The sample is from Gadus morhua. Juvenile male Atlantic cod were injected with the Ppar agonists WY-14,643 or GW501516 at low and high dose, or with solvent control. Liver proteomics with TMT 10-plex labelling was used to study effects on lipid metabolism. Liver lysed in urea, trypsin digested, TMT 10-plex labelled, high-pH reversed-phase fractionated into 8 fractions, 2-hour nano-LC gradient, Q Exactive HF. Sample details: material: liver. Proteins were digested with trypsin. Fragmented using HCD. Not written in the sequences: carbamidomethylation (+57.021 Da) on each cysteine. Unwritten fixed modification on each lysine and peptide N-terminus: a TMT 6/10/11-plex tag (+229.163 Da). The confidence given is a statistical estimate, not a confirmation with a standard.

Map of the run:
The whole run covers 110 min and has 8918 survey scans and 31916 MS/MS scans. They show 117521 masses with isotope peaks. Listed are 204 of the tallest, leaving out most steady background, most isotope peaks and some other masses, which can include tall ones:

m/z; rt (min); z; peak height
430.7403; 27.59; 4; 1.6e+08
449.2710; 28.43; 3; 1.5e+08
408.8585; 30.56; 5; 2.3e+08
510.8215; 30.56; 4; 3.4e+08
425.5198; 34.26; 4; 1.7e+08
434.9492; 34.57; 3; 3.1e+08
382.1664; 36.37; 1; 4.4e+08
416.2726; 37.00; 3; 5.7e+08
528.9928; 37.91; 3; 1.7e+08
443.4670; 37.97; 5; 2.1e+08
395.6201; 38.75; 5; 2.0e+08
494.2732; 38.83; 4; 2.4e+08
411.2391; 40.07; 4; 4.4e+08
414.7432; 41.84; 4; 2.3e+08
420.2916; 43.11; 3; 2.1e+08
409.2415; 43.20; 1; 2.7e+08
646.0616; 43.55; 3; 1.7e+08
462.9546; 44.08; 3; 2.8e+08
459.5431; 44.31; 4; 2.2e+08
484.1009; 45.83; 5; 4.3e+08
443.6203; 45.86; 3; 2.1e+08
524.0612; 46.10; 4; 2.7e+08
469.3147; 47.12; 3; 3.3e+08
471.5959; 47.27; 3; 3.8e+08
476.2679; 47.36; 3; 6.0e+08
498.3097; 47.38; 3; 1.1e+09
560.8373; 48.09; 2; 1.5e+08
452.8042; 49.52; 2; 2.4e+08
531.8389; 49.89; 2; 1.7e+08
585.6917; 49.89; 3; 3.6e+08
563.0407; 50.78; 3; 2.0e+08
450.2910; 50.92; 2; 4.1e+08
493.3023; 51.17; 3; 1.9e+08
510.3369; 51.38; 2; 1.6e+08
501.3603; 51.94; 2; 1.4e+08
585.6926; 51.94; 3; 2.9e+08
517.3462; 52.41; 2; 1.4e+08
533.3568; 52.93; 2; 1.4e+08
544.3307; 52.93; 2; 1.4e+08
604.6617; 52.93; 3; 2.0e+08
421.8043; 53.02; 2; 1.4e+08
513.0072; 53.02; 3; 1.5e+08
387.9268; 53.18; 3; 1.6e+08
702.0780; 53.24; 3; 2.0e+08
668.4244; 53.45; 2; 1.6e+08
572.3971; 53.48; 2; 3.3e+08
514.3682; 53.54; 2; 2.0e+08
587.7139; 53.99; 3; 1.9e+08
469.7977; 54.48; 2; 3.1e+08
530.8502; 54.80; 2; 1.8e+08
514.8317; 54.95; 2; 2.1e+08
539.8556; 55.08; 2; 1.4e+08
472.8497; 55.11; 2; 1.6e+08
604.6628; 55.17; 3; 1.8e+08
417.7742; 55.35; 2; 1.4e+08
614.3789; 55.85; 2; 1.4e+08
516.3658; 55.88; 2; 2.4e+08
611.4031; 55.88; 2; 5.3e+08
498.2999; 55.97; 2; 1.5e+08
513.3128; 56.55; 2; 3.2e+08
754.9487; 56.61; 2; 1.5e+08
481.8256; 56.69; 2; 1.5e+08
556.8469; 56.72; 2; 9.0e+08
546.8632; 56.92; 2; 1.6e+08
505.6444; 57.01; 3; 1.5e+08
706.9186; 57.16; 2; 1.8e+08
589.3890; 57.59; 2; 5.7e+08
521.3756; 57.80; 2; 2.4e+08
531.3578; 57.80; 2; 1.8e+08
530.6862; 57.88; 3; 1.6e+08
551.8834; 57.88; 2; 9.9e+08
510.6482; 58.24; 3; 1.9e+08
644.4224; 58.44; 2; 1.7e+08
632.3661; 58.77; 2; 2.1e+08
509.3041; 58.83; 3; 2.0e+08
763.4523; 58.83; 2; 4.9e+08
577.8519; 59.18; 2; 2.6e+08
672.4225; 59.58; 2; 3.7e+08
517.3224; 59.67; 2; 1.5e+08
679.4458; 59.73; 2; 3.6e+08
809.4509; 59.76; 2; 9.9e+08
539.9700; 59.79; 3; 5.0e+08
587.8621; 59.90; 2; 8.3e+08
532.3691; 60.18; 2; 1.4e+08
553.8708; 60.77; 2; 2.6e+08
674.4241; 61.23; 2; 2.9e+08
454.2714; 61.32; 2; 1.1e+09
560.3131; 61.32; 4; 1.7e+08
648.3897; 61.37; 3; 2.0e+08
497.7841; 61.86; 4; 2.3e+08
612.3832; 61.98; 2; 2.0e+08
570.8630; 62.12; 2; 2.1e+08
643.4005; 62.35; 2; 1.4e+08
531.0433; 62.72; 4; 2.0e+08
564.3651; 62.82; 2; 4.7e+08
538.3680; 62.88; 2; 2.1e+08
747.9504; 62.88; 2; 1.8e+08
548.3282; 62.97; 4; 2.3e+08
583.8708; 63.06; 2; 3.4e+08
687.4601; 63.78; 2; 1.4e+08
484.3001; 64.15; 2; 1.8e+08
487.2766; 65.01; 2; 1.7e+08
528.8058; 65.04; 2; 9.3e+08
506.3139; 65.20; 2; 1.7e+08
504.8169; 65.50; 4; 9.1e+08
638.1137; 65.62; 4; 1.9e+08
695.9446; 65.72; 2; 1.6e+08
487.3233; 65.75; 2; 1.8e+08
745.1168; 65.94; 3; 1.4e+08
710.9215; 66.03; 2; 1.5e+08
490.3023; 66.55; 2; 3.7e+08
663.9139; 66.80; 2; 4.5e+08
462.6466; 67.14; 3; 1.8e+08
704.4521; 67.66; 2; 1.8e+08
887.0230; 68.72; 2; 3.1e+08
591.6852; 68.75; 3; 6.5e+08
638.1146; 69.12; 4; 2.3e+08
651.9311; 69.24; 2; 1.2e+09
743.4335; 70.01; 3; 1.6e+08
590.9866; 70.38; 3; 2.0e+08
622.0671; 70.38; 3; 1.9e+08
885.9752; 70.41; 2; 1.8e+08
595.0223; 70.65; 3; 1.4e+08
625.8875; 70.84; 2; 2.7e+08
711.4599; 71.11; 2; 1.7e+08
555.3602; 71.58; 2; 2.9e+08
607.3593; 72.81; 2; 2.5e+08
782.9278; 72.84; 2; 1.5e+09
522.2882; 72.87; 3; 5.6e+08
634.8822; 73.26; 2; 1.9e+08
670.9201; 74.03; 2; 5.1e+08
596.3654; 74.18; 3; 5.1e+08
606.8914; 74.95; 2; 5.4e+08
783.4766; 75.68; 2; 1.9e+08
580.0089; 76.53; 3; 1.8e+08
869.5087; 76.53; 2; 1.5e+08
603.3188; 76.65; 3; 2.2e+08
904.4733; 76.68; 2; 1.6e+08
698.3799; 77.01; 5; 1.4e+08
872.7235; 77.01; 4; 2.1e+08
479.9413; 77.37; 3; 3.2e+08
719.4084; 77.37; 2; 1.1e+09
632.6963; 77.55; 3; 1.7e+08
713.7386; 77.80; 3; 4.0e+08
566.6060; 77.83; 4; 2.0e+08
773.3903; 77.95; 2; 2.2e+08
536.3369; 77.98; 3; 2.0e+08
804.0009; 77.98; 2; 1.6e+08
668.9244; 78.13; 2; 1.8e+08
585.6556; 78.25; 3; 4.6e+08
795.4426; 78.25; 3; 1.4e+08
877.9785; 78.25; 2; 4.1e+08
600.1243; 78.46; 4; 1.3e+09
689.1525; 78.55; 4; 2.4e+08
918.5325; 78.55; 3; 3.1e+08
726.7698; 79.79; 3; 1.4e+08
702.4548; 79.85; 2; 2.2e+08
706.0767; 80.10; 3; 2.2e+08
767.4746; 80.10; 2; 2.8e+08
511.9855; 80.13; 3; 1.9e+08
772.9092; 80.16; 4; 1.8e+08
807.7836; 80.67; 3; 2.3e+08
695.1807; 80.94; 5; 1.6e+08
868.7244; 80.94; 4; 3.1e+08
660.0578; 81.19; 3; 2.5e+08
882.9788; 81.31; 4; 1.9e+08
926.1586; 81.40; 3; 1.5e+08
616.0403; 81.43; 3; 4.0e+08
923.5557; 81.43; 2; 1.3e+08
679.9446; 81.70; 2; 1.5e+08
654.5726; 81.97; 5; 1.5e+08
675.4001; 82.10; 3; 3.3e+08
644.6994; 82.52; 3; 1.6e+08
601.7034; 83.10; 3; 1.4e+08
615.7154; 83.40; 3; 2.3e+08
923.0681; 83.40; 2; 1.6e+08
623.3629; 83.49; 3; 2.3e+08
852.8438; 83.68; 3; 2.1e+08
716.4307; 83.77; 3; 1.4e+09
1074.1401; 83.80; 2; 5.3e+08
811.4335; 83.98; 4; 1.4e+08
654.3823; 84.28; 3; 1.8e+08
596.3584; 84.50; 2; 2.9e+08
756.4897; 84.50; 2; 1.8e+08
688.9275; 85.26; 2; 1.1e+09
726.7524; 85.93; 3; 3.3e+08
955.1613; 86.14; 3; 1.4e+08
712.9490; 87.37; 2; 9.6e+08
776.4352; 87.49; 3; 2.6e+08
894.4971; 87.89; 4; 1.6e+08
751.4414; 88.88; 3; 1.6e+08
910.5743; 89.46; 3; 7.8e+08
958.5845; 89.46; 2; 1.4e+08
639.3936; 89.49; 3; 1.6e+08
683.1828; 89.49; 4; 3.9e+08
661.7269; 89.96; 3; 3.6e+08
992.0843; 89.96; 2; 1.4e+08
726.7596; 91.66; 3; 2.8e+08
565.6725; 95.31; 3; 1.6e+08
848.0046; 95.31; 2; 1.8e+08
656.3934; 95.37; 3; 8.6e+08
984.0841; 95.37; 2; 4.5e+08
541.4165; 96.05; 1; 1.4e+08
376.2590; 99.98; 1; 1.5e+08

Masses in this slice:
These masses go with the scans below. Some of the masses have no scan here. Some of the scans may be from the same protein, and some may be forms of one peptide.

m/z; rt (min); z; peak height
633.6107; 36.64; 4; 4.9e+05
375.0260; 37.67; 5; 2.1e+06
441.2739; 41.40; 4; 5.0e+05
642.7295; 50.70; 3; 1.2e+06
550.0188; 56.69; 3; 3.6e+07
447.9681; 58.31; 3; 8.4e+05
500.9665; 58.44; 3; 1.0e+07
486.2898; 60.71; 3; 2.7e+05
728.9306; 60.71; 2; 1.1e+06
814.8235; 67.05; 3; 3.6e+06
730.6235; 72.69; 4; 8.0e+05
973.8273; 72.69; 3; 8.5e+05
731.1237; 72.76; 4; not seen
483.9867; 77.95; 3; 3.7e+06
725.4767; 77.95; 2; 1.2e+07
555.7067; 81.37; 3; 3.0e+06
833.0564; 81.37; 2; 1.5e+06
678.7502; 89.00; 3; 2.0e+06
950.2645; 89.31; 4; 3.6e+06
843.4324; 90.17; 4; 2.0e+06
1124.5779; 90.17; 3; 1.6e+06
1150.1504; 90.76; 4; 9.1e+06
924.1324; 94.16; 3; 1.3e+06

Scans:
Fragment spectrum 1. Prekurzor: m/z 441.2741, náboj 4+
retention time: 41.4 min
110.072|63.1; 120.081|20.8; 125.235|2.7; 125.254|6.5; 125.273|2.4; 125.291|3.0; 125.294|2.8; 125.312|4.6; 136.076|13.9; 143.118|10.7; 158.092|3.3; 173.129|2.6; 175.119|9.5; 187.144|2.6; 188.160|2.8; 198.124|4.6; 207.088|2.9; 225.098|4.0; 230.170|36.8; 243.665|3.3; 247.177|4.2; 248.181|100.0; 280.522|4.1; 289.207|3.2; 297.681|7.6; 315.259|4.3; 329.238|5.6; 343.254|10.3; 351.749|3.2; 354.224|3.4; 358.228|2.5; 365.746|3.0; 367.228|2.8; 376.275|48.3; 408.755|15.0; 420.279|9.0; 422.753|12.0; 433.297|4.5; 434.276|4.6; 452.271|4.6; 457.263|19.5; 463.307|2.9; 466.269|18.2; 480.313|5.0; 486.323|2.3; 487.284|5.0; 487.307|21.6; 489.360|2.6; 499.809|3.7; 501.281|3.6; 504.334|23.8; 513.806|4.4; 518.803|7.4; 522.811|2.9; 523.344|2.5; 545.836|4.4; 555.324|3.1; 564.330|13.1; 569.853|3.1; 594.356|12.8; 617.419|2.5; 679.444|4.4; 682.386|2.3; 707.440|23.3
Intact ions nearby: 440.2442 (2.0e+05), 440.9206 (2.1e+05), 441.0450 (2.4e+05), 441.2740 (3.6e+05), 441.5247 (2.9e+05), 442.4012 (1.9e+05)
Candidates, best first: {"LHNLHSLTLQK": "firm"}
Fragment matches: {"imm H": 110.072, "HS-H2O internal": 207.088, "HS internal": 225.098, "whole tag": 230.170, "b3^2+": 297.681, "a1": 315.259, "b1": 343.254, "b4^2+": 354.224, "y1": 376.275, "b5^2+": 422.753, "b6-H2O^2+": 457.263, "b6^2+": 466.269, "b2": 480.313, "y2-H2O": 486.323, "y2-NH3": 487.307, "y2": 504.334, "b7-H2O^2+": 513.806, "b7^2+": 522.811, "b8-H2O^2+": 564.330, "b3": 594.356, "y3": 617.419, "a4": 679.444, "b4": 707.440}

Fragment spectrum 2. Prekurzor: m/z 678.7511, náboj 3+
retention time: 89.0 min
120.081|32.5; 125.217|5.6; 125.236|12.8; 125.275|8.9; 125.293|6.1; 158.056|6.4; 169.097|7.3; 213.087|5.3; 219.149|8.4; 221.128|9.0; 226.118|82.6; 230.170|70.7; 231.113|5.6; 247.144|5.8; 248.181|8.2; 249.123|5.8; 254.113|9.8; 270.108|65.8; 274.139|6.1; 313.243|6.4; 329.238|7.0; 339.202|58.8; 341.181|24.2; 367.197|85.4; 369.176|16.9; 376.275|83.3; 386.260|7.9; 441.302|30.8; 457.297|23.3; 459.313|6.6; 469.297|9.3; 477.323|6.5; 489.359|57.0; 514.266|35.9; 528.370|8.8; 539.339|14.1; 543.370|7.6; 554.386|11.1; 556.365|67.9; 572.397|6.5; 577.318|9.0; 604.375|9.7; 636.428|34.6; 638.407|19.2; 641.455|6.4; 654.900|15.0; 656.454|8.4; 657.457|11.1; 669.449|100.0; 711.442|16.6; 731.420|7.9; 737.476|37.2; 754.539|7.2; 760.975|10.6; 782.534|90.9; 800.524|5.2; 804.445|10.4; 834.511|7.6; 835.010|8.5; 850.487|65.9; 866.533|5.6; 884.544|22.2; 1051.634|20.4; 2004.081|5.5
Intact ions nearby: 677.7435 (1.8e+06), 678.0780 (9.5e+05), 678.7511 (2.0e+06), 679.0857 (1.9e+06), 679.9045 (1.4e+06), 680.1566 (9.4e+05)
Candidates, best first: {"VGAVLLPGDVFTFIK": "firm"}
Fragment matches: {"imm F": 120.081, "VF-CO internal": 219.149, "FT-CO internal": 221.128, "whole tag": 230.170, "FT-H2O internal": 231.113, "VF internal": 247.144, "FT internal": 249.123, "PGD internal": 270.108, "b1": 329.238, "PGDV internal": 369.176, "y1": 376.275, "b2": 386.260, "b3": 457.297, "y2": 489.359, "a4": 528.370, "b4": 556.365, "y3": 636.428, "a5": 641.455, "b5": 669.449, "y4": 737.476, "a6": 754.539, "b6": 782.534, "y5-H2O": 866.533, "y5": 884.544, "b9": 1051.634}

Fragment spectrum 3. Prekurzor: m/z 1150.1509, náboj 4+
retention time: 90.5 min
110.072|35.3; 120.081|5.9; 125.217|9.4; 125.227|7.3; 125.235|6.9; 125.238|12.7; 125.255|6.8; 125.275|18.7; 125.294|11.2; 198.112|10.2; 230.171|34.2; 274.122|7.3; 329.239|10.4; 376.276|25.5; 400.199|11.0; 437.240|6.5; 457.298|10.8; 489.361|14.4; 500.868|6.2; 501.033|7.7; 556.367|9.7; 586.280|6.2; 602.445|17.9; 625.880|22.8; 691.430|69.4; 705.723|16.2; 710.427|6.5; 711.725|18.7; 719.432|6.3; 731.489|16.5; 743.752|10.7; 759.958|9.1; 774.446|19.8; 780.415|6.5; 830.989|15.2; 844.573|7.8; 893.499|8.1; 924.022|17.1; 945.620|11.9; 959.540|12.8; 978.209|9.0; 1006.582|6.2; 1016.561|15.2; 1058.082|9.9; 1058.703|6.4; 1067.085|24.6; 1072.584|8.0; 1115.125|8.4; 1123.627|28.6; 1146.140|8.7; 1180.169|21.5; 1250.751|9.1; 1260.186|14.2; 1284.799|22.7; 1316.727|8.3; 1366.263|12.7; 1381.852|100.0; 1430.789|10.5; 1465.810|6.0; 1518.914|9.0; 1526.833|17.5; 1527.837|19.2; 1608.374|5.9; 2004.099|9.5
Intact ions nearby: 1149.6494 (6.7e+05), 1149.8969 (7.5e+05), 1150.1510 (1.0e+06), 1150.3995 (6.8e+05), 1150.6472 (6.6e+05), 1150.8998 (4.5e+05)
Candidates, best first: unassigned

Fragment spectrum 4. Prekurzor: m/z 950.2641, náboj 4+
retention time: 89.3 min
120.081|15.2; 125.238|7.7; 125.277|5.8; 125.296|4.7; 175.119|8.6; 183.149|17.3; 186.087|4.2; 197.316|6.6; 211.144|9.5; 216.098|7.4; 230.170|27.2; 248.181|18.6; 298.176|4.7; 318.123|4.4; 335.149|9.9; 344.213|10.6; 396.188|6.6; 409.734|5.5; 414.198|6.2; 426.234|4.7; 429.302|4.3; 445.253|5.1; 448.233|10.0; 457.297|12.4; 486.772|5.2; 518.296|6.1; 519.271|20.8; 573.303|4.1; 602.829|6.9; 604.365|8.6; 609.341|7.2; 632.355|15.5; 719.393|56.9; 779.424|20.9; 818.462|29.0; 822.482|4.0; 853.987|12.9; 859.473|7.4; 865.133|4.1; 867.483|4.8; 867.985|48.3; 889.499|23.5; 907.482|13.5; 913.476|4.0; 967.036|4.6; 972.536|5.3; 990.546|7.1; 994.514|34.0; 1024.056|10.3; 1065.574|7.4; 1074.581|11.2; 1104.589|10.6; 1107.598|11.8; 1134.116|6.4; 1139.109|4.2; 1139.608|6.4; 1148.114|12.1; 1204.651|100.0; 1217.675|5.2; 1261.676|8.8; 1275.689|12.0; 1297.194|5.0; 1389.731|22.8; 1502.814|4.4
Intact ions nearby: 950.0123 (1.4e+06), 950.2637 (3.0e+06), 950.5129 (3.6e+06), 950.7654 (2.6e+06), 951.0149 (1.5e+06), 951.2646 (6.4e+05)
Candidates, best first: {"NIFDVATNLCKPTNTFINAPLSQFLALCR at M+1": "firm"}
Fragment matches: {"imm F": 120.081, "y1": 175.119, "PL-CO internal": 183.149, "NA internal": 186.087, "PL internal": 211.144, "TN internal": 216.098, "whole tag": 230.170, "PLS internal": 298.176, "y2-NH3": 318.123, "y2": 335.149, "b1": 344.213, "PTNT internal": 414.198, "PLSQ internal": 426.234, "a2": 429.302, "y3": 448.233, "b2": 457.297, "CK internal": 518.296, "y4": 519.271, "PLSQF internal": 573.303, "y10^2+": 602.829, "b3": 604.365, "y5": 632.355, "b4": 719.393, "y6": 779.424, "b5": 818.462, "b11-NH3^2+": 859.473, "b11^2+": 867.985, "b6": 889.499, "y7": 907.482, "b13^2+": 967.036, "b7-H2O": 972.536, "b7": 990.546, "y8": 994.514, "b14^2+": 1024.056, "b15-H2O^2+": 1065.574, "b15^2+": 1074.581, "b8": 1104.589, "y9": 1107.598, "b16-H2O^2+": 1139.109, "b16-NH3^2+": 1139.608, "b16^2+": 1148.114, "y10": 1204.651, "b9": 1217.675, "b18^2+": 1261.676, "y11": 1275.689, "b19^2+": 1297.194, "y12": 1389.731, "y13": 1502.814}

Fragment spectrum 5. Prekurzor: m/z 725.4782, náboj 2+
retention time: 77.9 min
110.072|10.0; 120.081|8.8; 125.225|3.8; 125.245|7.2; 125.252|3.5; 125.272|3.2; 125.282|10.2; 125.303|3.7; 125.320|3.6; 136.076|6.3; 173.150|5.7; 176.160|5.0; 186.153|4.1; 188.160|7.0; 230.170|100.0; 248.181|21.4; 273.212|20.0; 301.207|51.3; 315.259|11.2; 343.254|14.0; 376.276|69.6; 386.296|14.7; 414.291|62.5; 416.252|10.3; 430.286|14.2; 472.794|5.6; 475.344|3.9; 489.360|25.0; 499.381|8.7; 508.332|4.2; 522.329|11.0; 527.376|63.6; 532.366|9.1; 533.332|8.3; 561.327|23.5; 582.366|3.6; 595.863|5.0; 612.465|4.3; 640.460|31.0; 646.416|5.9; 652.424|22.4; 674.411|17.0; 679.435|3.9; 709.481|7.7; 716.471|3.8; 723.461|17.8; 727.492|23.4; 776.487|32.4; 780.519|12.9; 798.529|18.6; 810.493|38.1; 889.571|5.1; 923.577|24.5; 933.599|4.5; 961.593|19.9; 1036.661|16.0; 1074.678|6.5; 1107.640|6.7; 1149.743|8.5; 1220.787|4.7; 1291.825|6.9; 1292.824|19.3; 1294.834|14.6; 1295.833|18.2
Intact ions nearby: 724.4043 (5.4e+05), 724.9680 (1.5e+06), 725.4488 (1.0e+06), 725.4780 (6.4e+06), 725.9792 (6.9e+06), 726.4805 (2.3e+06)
Candidates, best first: {"ALLLSAYIK": "firm"}
Fragment matches: {"imm Y": 136.076, "whole tag": 230.170, "a1": 273.212, "b1": 301.207, "y1": 376.276, "a2": 386.296, "b2": 414.291, "y2": 489.360, "a3": 499.381, "b3": 527.376, "a4": 612.465, "b4": 640.460, "y3": 652.424, "b5-H2O": 709.481, "precursor-H2O^2+": 716.471, "y4": 723.461, "b5": 727.492, "b6-H2O": 780.519, "b6": 798.529, "y5": 810.493, "y6": 923.577, "a7": 933.599, "b7": 961.593, "y7": 1036.661, "b8": 1074.678, "y8": 1149.743}
Probably co-isolated: ISMLPFGVK, charge 2, m/z 725.45; its peaks: b2 430.286, y2 475.344, y3 532.366, b3 561.327, b4 674.411, y4 679.435, y5 776.487, y6 889.571, y8 1107.640

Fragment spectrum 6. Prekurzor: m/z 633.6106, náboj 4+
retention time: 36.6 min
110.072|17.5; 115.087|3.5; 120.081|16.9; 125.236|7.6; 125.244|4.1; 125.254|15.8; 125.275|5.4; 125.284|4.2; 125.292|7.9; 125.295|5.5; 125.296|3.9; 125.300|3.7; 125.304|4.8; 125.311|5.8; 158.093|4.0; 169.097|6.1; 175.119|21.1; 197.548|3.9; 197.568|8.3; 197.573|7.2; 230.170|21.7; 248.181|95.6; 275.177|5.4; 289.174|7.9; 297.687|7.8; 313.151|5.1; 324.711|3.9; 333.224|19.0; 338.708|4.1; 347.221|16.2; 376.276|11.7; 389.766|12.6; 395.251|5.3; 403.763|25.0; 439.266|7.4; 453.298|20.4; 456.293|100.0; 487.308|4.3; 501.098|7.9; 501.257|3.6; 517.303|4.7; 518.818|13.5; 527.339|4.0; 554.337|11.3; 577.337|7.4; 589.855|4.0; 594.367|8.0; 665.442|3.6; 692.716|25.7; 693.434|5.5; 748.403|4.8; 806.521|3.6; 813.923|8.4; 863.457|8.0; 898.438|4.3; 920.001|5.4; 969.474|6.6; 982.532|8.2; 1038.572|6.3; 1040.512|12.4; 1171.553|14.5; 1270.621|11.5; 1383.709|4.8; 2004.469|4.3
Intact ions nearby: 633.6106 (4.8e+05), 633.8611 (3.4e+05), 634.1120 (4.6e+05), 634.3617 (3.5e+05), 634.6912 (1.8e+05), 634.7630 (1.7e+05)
Candidates, best first: unknown

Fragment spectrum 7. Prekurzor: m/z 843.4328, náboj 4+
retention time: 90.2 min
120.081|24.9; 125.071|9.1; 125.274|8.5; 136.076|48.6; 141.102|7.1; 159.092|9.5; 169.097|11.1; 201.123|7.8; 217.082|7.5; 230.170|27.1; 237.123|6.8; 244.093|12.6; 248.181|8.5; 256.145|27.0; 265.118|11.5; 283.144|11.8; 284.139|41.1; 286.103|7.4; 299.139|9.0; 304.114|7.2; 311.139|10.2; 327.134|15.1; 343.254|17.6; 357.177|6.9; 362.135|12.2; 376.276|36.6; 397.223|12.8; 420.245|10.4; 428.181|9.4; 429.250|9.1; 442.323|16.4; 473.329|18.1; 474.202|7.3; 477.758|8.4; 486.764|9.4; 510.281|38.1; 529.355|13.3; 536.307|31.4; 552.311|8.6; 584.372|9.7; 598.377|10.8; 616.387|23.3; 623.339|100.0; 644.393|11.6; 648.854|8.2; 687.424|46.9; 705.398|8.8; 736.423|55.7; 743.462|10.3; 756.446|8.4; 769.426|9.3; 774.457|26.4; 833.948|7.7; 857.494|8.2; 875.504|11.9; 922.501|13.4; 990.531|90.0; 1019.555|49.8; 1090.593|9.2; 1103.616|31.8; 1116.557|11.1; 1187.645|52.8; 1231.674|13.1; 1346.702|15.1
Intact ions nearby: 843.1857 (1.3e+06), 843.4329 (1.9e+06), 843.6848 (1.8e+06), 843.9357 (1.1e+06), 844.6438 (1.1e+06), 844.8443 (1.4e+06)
Candidates, best first: {"IVSSASTDLQDYTYYFVPAPWLSCK at M+1": "firm"}
Fragment matches: {"imm F": 120.081, "imm Y": 136.076, "PA-CO internal": 141.102, "imm W": 159.092, "PA internal": 169.097, "LS internal": 201.123, "TD internal": 217.082, "whole tag": 230.170, "YT-CO internal": 237.123, "QD internal": 244.093, "PW-CO internal": 256.145, "YT internal": 265.118, "YF-CO internal": 283.144, "PW internal": 284.139, "STD-H2O internal": 286.103, "YY-CO internal": 299.139, "STD internal": 304.114, "YF internal": 311.139, "YY internal": 327.134, "b1": 343.254, "DLQ internal": 357.177, "y1": 376.276, "PWL internal": 397.223, "YTY internal": 428.181, "b2": 442.323, "YYF internal": 474.202, "y6^2+": 510.281, "b3": 529.355, "y2": 536.307, "b4-H2O": 598.377, "b4": 616.387, "y3": 623.339, "b5": 687.424, "y4": 736.423, "b6-H2O": 756.446, "b6": 774.457, "b7-H2O": 857.494, "b7": 875.504, "y5": 922.501, "b8": 990.531, "y6": 1019.555, "y7": 1090.593, "b9": 1103.616, "y8": 1187.645, "b10": 1231.674, "b11": 1346.702}

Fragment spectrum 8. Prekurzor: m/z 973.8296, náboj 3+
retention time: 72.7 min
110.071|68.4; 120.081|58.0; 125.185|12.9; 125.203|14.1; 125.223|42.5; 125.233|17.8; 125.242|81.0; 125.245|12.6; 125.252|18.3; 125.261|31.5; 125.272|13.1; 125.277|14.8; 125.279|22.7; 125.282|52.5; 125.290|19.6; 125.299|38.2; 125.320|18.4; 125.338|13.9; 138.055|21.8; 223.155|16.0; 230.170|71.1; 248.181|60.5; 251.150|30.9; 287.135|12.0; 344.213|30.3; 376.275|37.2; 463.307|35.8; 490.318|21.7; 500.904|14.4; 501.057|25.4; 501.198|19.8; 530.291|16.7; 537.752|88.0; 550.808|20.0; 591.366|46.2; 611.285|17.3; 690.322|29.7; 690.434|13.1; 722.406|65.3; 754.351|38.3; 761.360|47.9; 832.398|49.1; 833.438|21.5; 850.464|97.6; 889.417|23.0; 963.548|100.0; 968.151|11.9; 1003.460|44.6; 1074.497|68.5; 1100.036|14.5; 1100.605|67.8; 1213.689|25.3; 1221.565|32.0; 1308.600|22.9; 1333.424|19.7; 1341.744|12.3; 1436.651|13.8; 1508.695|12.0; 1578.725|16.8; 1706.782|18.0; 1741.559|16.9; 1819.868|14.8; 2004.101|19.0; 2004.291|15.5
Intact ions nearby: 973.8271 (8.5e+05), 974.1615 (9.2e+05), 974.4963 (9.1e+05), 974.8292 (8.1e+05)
Candidates, best first: {"NWCAAGNAFSQAAQLHLQMQSK": "firm"}
Fragment matches: {"imm H": 110.071, "imm F": 120.081, "y2-H2O^2+": 223.155, "whole tag": 230.170, "LH internal": 251.150, "SQA internal": 287.135, "b1": 344.213, "y1": 376.275, "y2": 463.307, "b2": 530.291, "y7^2+": 550.808, "y3": 591.366, "b3": 690.322, "y4": 722.406, "b4": 761.360, "b5": 832.398, "y5-NH3": 833.438, "y5": 850.464, "b6": 889.417, "y6": 963.548, "precursor-NH3^3+": 968.151, "b7": 1003.460, "b8": 1074.497, "y7": 1100.605, "y8": 1213.689, "b9": 1221.565, "b10": 1308.600, "y9": 1341.744, "b11": 1436.651, "b13": 1578.725, "b14": 1706.782, "b15": 1819.868}

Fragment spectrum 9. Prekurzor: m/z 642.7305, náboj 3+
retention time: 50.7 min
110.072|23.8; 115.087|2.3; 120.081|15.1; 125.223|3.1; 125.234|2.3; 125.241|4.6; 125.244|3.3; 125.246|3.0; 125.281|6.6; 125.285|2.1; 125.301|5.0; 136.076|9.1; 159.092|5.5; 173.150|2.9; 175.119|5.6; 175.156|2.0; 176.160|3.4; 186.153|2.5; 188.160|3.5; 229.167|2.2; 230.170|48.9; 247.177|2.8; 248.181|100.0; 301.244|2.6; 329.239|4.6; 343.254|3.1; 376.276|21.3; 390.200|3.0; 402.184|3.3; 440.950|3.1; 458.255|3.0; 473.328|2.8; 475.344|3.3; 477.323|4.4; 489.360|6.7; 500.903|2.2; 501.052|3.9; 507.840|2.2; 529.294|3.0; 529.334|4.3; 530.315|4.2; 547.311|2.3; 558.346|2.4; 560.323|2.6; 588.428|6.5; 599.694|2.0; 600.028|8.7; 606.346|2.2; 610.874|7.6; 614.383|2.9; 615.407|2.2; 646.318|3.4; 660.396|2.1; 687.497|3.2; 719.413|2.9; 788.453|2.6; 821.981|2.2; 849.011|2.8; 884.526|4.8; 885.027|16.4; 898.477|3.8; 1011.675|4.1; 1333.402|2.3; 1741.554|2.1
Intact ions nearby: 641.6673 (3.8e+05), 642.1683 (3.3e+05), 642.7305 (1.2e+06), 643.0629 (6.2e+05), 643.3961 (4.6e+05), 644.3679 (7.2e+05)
Candidates, best first: {"CQGALRPGGIVVIK": "good"}
Fragment matches: {"whole tag": 230.170, "y1": 376.276, "b1": 390.200, "b6^2+": 458.255, "y2": 489.360, "y3": 588.428, "b4": 646.318, "y4": 687.497, "b12^2+": 719.413, "b6-NH3": 898.477, "y8": 1011.675}

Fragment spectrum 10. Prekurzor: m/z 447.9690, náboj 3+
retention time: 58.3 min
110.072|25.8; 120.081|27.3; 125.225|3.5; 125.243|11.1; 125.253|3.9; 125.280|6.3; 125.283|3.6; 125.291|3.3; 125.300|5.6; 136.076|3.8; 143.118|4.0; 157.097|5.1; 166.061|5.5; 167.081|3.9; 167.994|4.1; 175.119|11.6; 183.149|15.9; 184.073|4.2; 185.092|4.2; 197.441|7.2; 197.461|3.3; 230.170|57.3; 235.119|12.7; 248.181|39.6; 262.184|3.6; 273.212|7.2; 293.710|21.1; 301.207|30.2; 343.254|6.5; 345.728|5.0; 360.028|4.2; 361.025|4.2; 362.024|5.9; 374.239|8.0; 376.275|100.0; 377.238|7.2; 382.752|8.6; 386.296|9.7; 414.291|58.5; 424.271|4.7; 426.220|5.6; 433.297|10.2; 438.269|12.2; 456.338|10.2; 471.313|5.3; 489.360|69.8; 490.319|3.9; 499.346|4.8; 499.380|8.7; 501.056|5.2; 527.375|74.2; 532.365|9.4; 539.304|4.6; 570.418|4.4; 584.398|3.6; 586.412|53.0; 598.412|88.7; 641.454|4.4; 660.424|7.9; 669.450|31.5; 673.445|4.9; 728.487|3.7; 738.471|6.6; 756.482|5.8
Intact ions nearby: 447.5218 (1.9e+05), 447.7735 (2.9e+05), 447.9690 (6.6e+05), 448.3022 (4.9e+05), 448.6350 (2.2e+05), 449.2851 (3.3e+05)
Candidates, best first: {"ALIAASPLK": "firm"}
Fragment matches: {"SP-CO internal": 157.097, "SP-H2O internal": 167.081, "SP internal": 185.092, "whole tag": 230.170, "a1": 273.212, "y3^2+": 293.710, "b1": 301.207, "y1": 376.275, "a2": 386.296, "b2": 414.291, "y2": 489.360, "a3": 499.380, "b3": 527.375, "a4": 570.418, "y3": 586.412, "b4": 598.412, "a5": 641.454, "b5": 669.450, "y4": 673.445, "a6": 728.487, "b6-H2O": 738.471, "b6": 756.482}

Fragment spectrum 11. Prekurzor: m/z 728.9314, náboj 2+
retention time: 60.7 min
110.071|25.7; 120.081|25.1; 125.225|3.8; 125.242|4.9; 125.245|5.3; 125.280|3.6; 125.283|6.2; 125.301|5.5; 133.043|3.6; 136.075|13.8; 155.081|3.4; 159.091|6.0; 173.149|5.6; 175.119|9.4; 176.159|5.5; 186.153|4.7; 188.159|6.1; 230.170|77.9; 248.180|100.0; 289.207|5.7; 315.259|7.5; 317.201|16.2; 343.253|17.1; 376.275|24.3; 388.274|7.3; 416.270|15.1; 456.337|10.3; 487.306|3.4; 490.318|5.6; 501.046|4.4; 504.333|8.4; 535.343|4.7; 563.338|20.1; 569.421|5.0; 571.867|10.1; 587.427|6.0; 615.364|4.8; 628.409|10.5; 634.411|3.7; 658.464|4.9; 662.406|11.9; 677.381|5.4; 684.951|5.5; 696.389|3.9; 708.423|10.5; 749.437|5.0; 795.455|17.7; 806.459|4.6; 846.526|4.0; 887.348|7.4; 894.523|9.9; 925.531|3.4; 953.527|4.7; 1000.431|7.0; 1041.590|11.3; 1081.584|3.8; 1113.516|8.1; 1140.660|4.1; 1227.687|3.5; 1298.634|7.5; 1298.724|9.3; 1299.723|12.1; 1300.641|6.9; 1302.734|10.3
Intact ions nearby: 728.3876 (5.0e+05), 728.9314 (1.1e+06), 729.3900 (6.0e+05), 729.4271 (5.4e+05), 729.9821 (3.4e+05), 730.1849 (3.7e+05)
Candidates, best first: {"SVFVSGFQK": "firm"}
Fragment matches: {"imm F": 120.081, "whole tag": 230.170, "a1": 289.207, "b1": 317.201, "y1": 376.275, "a2": 388.274, "b2": 416.270, "y2-NH3": 487.306, "y2": 504.333, "a3": 535.343, "b3": 563.338, "a4": 634.411, "b4": 662.406, "y4": 708.423, "b5": 749.437, "y5": 795.455, "b6": 806.459, "y6": 894.523, "a7": 925.531, "b7": 953.527, "y7": 1041.590, "b8": 1081.584, "y8": 1140.660}

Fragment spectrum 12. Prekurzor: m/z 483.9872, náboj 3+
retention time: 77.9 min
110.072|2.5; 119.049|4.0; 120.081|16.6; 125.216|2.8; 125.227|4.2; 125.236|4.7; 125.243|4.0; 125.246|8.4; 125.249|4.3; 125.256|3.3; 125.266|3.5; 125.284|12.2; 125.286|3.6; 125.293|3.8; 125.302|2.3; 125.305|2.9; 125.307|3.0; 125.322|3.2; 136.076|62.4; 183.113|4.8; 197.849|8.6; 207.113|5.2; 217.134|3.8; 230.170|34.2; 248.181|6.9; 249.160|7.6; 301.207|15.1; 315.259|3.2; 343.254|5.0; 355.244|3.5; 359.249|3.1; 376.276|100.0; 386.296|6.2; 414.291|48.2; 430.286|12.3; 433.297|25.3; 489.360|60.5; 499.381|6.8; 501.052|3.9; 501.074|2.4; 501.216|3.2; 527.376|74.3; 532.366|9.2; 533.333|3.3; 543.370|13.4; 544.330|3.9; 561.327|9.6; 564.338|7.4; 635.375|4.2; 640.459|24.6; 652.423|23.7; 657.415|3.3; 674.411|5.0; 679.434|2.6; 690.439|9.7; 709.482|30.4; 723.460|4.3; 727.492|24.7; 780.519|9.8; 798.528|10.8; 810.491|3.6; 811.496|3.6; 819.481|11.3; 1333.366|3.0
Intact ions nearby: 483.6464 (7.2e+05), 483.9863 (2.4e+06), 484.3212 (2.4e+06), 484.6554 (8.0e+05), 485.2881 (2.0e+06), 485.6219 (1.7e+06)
The same neutral mass as scan 5, at another charge and at about the same time. The peaks in common include scan 5's b4, b5, b6, y1, y2, y3, y4 and y5.
Candidates, best first: {"ALLLSAYIK": "firm"}
Fragment matches: {"imm Y": 136.076, "whole tag": 230.170, "b1": 301.207, "y1-NH3": 359.249, "y1": 376.276, "a2": 386.296, "b2": 414.291, "y2": 489.360, "a3": 499.381, "b3": 527.376, "b4": 640.459, "y3": 652.423, "b5-H2O": 709.482, "y4": 723.460, "b5": 727.492, "b6-H2O": 780.519, "b6": 798.528, "y5": 810.491, "y5 isotope": 811.496}
Probably co-isolated: ISMLPFGVK, charge 3, m/z 483.97; its peaks: b2 430.286, y3 532.366, b3 561.327, b4 674.411, y4 679.434

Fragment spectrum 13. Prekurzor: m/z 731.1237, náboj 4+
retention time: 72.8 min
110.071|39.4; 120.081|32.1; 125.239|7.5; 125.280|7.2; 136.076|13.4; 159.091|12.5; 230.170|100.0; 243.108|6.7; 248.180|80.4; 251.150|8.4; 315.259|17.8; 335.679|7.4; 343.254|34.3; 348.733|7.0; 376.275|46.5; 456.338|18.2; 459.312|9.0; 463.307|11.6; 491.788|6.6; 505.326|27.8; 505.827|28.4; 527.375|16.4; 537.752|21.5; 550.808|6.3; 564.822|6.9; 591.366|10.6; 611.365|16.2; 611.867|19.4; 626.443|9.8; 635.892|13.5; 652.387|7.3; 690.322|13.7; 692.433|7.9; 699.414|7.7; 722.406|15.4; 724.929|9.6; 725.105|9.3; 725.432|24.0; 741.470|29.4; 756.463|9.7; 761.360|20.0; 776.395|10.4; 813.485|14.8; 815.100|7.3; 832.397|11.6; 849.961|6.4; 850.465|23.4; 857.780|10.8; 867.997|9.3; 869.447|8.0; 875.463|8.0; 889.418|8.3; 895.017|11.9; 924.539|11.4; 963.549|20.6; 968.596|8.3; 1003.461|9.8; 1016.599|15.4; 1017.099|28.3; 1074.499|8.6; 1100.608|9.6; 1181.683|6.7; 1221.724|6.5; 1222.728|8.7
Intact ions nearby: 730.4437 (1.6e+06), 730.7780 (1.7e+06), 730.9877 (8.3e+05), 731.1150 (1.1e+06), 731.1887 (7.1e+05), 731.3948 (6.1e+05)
Candidates, best first: {"NWCAAGNAFSQAAQLHLQMQSK at M+2": "firm"}
Fragment matches: {"imm H": 110.071, "imm F": 120.081, "imm W": 159.091, "whole tag": 230.170, "AGN internal": 243.108, "y1": 376.275, "y2": 463.307, "y7^2+": 550.808, "y3": 591.366, "b3": 690.322, "y4": 722.406, "b4": 761.360, "b5": 832.397, "y13^2+": 849.961, "y5": 850.465, "b6": 889.418, "y6": 963.549, "b7": 1003.461, "b8": 1074.499, "y7": 1100.608}

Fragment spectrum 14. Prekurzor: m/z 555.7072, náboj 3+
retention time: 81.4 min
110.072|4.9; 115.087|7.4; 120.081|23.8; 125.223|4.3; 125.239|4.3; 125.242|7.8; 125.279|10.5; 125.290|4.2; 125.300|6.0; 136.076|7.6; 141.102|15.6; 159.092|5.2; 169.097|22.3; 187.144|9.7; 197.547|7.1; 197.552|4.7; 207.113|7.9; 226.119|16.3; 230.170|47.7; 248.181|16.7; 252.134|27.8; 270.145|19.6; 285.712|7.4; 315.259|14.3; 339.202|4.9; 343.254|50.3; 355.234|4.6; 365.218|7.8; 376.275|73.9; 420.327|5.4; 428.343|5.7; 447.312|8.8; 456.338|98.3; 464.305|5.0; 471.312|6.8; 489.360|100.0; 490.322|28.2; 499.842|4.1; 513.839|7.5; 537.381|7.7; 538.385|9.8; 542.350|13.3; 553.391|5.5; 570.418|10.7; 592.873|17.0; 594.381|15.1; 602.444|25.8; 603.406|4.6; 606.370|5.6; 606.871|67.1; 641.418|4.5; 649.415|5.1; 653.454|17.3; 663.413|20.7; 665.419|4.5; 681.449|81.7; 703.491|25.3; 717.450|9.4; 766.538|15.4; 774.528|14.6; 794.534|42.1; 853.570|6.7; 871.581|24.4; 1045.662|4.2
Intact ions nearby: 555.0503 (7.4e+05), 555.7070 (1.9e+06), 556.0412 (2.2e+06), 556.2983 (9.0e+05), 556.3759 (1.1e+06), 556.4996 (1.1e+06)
Candidates, best first: {"LLPQLPATILK": "firm"}
Fragment matches: {"PA-CO internal": 141.102, "PA internal": 169.097, "PQ internal": 226.119, "whole tag": 230.170, "PAT-H2O internal": 252.134, "PAT internal": 270.145, "a1": 315.259, "LPQ internal": 339.202, "b1": 343.254, "y1": 376.275, "a2": 428.343, "b2": 456.338, "y2": 489.360, "b3": 553.391, "y3": 602.444, "a4": 653.454, "b4": 681.449, "y4": 703.491, "a5": 766.538, "y5": 774.528, "b5": 794.534, "y6-H2O": 853.570, "y6": 871.581, "b8-H2O": 1045.662}

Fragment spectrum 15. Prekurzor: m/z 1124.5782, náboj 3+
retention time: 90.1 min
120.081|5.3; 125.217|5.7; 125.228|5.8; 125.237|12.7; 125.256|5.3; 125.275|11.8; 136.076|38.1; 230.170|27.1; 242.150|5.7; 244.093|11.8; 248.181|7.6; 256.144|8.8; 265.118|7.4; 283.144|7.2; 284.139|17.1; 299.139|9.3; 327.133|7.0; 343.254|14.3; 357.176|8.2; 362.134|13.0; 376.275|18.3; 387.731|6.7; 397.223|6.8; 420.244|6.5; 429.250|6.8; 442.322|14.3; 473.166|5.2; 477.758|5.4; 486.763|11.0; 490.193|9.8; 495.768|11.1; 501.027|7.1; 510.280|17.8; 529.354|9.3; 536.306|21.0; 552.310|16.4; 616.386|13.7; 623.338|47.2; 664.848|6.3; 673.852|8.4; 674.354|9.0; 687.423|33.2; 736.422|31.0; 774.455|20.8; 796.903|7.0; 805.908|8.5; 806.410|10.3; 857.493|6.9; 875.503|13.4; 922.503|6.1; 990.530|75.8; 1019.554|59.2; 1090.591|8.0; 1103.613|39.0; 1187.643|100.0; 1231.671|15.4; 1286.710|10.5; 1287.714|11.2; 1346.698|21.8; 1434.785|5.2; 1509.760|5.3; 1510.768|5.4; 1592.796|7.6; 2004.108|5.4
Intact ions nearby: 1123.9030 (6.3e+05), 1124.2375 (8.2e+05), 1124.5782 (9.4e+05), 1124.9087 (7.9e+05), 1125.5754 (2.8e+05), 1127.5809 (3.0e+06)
Candidates, best first: {"IVSSASTDLQDYTYYFVPAPWLSCK at M+2": "firm"}
Fragment matches: {"imm F": 120.081, "imm Y": 136.076, "whole tag": 230.170, "LQ internal": 242.150, "QD internal": 244.093, "PW-CO internal": 256.144, "YT internal": 265.118, "PW internal": 284.139, "YY-CO internal": 299.139, "YY internal": 327.133, "b1": 343.254, "DLQ internal": 357.176, "y1": 376.275, "PWL internal": 397.223, "b2": 442.322, "y6^2+": 510.280, "b3": 529.354, "y2": 536.306, "b4": 616.386, "y3": 623.338, "b5": 687.423, "y4": 736.422, "b6": 774.455, "b7-H2O": 857.493, "b7": 875.503, "y5": 922.503, "b8": 990.530, "y6": 1019.554, "y7": 1090.591, "b9": 1103.613, "y8": 1187.643, "b10": 1231.671, "y9": 1286.710, "y9 isotope": 1287.714, "b11": 1346.698, "b12": 1509.760, "b12 isotope": 1510.768, "b13-H2O": 1592.796}

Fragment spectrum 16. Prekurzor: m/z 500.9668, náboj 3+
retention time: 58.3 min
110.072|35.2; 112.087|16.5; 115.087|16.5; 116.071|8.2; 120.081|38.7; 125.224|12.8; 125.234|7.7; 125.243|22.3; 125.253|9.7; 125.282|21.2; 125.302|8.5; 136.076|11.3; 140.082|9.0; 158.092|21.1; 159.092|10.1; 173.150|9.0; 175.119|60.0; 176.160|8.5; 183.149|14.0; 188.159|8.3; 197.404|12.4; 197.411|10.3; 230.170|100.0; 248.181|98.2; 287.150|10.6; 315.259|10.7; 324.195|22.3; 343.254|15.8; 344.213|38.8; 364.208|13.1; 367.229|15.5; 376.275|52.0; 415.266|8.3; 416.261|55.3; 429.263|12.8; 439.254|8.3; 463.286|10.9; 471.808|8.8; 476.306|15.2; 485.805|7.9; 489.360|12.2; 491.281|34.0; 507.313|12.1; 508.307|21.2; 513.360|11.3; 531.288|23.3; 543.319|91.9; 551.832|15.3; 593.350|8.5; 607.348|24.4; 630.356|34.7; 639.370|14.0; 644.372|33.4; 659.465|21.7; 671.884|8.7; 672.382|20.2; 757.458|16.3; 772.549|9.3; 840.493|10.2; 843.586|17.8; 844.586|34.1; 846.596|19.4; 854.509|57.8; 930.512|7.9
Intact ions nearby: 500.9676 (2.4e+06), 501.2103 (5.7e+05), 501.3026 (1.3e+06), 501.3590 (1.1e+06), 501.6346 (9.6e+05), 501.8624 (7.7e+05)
Candidates, best first: {"NFRPLLDQLR": "firm"}
Fragment matches: {"imm R-NH3": 112.087, "imm F": 120.081, "y1-NH3": 158.092, "y1": 175.119, "whole tag": 230.170, "b3^2+": 324.195, "b1": 344.213, "b4-NH3^2+": 364.208, "y3": 416.261, "b5^2+": 429.263, "PLLD internal": 439.254, "a2": 463.286, "b6^2+": 485.805, "b2": 491.281, "y4": 531.288, "b7^2+": 543.319, "b8^2+": 607.348, "b3-NH3": 630.356, "y5": 644.372, "y6": 757.458, "b5-NH3": 840.493, "y7": 854.509}

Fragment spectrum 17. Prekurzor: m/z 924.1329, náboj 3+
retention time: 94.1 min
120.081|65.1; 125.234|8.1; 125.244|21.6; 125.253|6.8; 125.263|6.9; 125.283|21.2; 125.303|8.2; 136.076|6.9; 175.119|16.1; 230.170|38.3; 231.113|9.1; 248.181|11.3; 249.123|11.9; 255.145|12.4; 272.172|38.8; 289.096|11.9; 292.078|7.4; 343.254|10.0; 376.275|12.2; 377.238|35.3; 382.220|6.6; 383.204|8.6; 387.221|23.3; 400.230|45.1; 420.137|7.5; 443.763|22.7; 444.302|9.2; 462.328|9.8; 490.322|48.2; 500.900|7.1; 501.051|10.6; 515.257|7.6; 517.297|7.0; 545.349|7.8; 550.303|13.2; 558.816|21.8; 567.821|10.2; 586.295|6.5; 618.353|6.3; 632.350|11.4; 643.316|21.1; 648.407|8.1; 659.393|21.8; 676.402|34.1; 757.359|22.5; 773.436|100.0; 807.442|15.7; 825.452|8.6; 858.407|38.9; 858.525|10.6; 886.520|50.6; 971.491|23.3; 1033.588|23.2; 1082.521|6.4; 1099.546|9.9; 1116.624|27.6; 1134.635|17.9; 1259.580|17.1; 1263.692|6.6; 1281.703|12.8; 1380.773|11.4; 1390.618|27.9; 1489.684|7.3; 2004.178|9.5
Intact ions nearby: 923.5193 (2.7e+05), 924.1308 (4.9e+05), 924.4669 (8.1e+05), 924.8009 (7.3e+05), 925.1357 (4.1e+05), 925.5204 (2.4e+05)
Candidates, best first: {"ITTNNLFTFVMCQLTNGADQPR": "firm"}
Fragment matches: {"imm F": 120.081, "y1": 175.119, "whole tag": 230.170, "FT-H2O internal": 231.113, "FT internal": 249.123, "y2-NH3": 255.145, "y2": 272.172, "CQ internal": 289.096, "MC internal": 292.078, "b1": 343.254, "y3-H2O": 382.220, "y3-NH3": 383.204, "y3": 400.230, "MCQ internal": 420.137, "b2": 444.302, "y4": 515.257, "b3": 545.349, "y5": 586.295, "y6": 643.316, "b4": 659.393, "y7": 757.359, "b5": 773.436, "y8": 858.407, "a6": 858.525, "b6": 886.520, "y9": 971.491, "b7": 1033.588, "y10-NH3": 1082.521, "y10": 1099.546, "b8-H2O": 1116.624, "b8": 1134.635, "y11": 1259.580, "b9-H2O": 1263.692, "b9": 1281.703, "b10": 1380.773, "y12": 1390.618, "y13": 1489.684}

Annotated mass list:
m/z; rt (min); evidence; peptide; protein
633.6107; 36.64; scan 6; no label; -
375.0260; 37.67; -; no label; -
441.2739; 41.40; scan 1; LHNLHSLTLQK; lrrc40
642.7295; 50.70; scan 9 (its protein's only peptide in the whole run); CQGALRPGGIVVIK; NTMT1 (rests on one peptide)
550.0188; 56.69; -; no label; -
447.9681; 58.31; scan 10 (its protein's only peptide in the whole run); ALIAASPLK; SUCLA2 (rests on one peptide)
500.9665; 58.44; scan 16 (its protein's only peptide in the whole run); NFRPLLDQLR; Cathelicidin 1 (A0A0D3MJT9) (rests on one peptide)
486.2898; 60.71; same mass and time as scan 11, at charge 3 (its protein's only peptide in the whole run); SVFVSGFQK; tut1 (rests on one peptide)
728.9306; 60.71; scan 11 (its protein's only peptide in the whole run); SVFVSGFQK; tut1 (rests on one peptide)
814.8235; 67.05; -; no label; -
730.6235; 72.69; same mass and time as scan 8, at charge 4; NWCAAGNAFSQAAQLHLQMQSK; Alpha-soluble NSF attachment protein (A0A8C5F8V5)
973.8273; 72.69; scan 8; NWCAAGNAFSQAAQLHLQMQSK; Alpha-soluble NSF attachment protein (A0A8C5F8V5)
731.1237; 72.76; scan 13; NWCAAGNAFSQAAQLHLQMQSK at M+2; Alpha-soluble NSF attachment protein (A0A8C5F8V5)
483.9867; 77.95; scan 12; ALLLSAYIK; AP-2 complex subunit alpha (A0A8C5B3E4)
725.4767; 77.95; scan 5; ALLLSAYIK; AP-2 complex subunit alpha (A0A8C5B3E4)
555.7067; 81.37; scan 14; LLPQLPATILK; lrrc40
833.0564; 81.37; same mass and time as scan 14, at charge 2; LLPQLPATILK; lrrc40
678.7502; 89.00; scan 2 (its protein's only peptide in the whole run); VGAVLLPGDVFTFIK; exosc3 (rests on one peptide)
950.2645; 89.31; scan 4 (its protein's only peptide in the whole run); NIFDVATNLCKPTNTFINAPLSQFLALCR at M+1; Ribonuclease A-domain domain-containing protein (A0A8C5C2D2) (rests on one peptide)
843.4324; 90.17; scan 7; IVSSASTDLQDYTYYFVPAPWLSCK at M+1; AP-2 complex subunit alpha (A0A8C5B3E4)
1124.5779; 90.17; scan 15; IVSSASTDLQDYTYYFVPAPWLSCK at M+2; AP-2 complex subunit alpha (A0A8C5B3E4)
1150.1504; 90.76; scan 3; no label; -
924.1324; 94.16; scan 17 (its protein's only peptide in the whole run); ITTNNLFTFVMCQLTNGADQPR; Ribonuclease A-domain domain-containing protein (A0A8C5C2D2) (rests on one peptide)

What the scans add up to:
- Scans 1 and 14: 2 peptides of Leucine-rich repeat-containing protein 40 (lrrc40, A0A8C5CDX9). These scans cover residues 148-158 and 263-273 of its 606 residues.
- Scans 4 and 17: 2 peptides of Ribonuclease A-domain domain-containing protein (A0A8C5C2D2). These scans cover residues 44-72 and 79-100 of its 144 residues.
- Scans 5, 7, 12 and 15: 2 peptides of AP-2 complex subunit alpha (A0A8C5B3E4). These scans cover residues 236-260 and 539-547 of its 957 residues.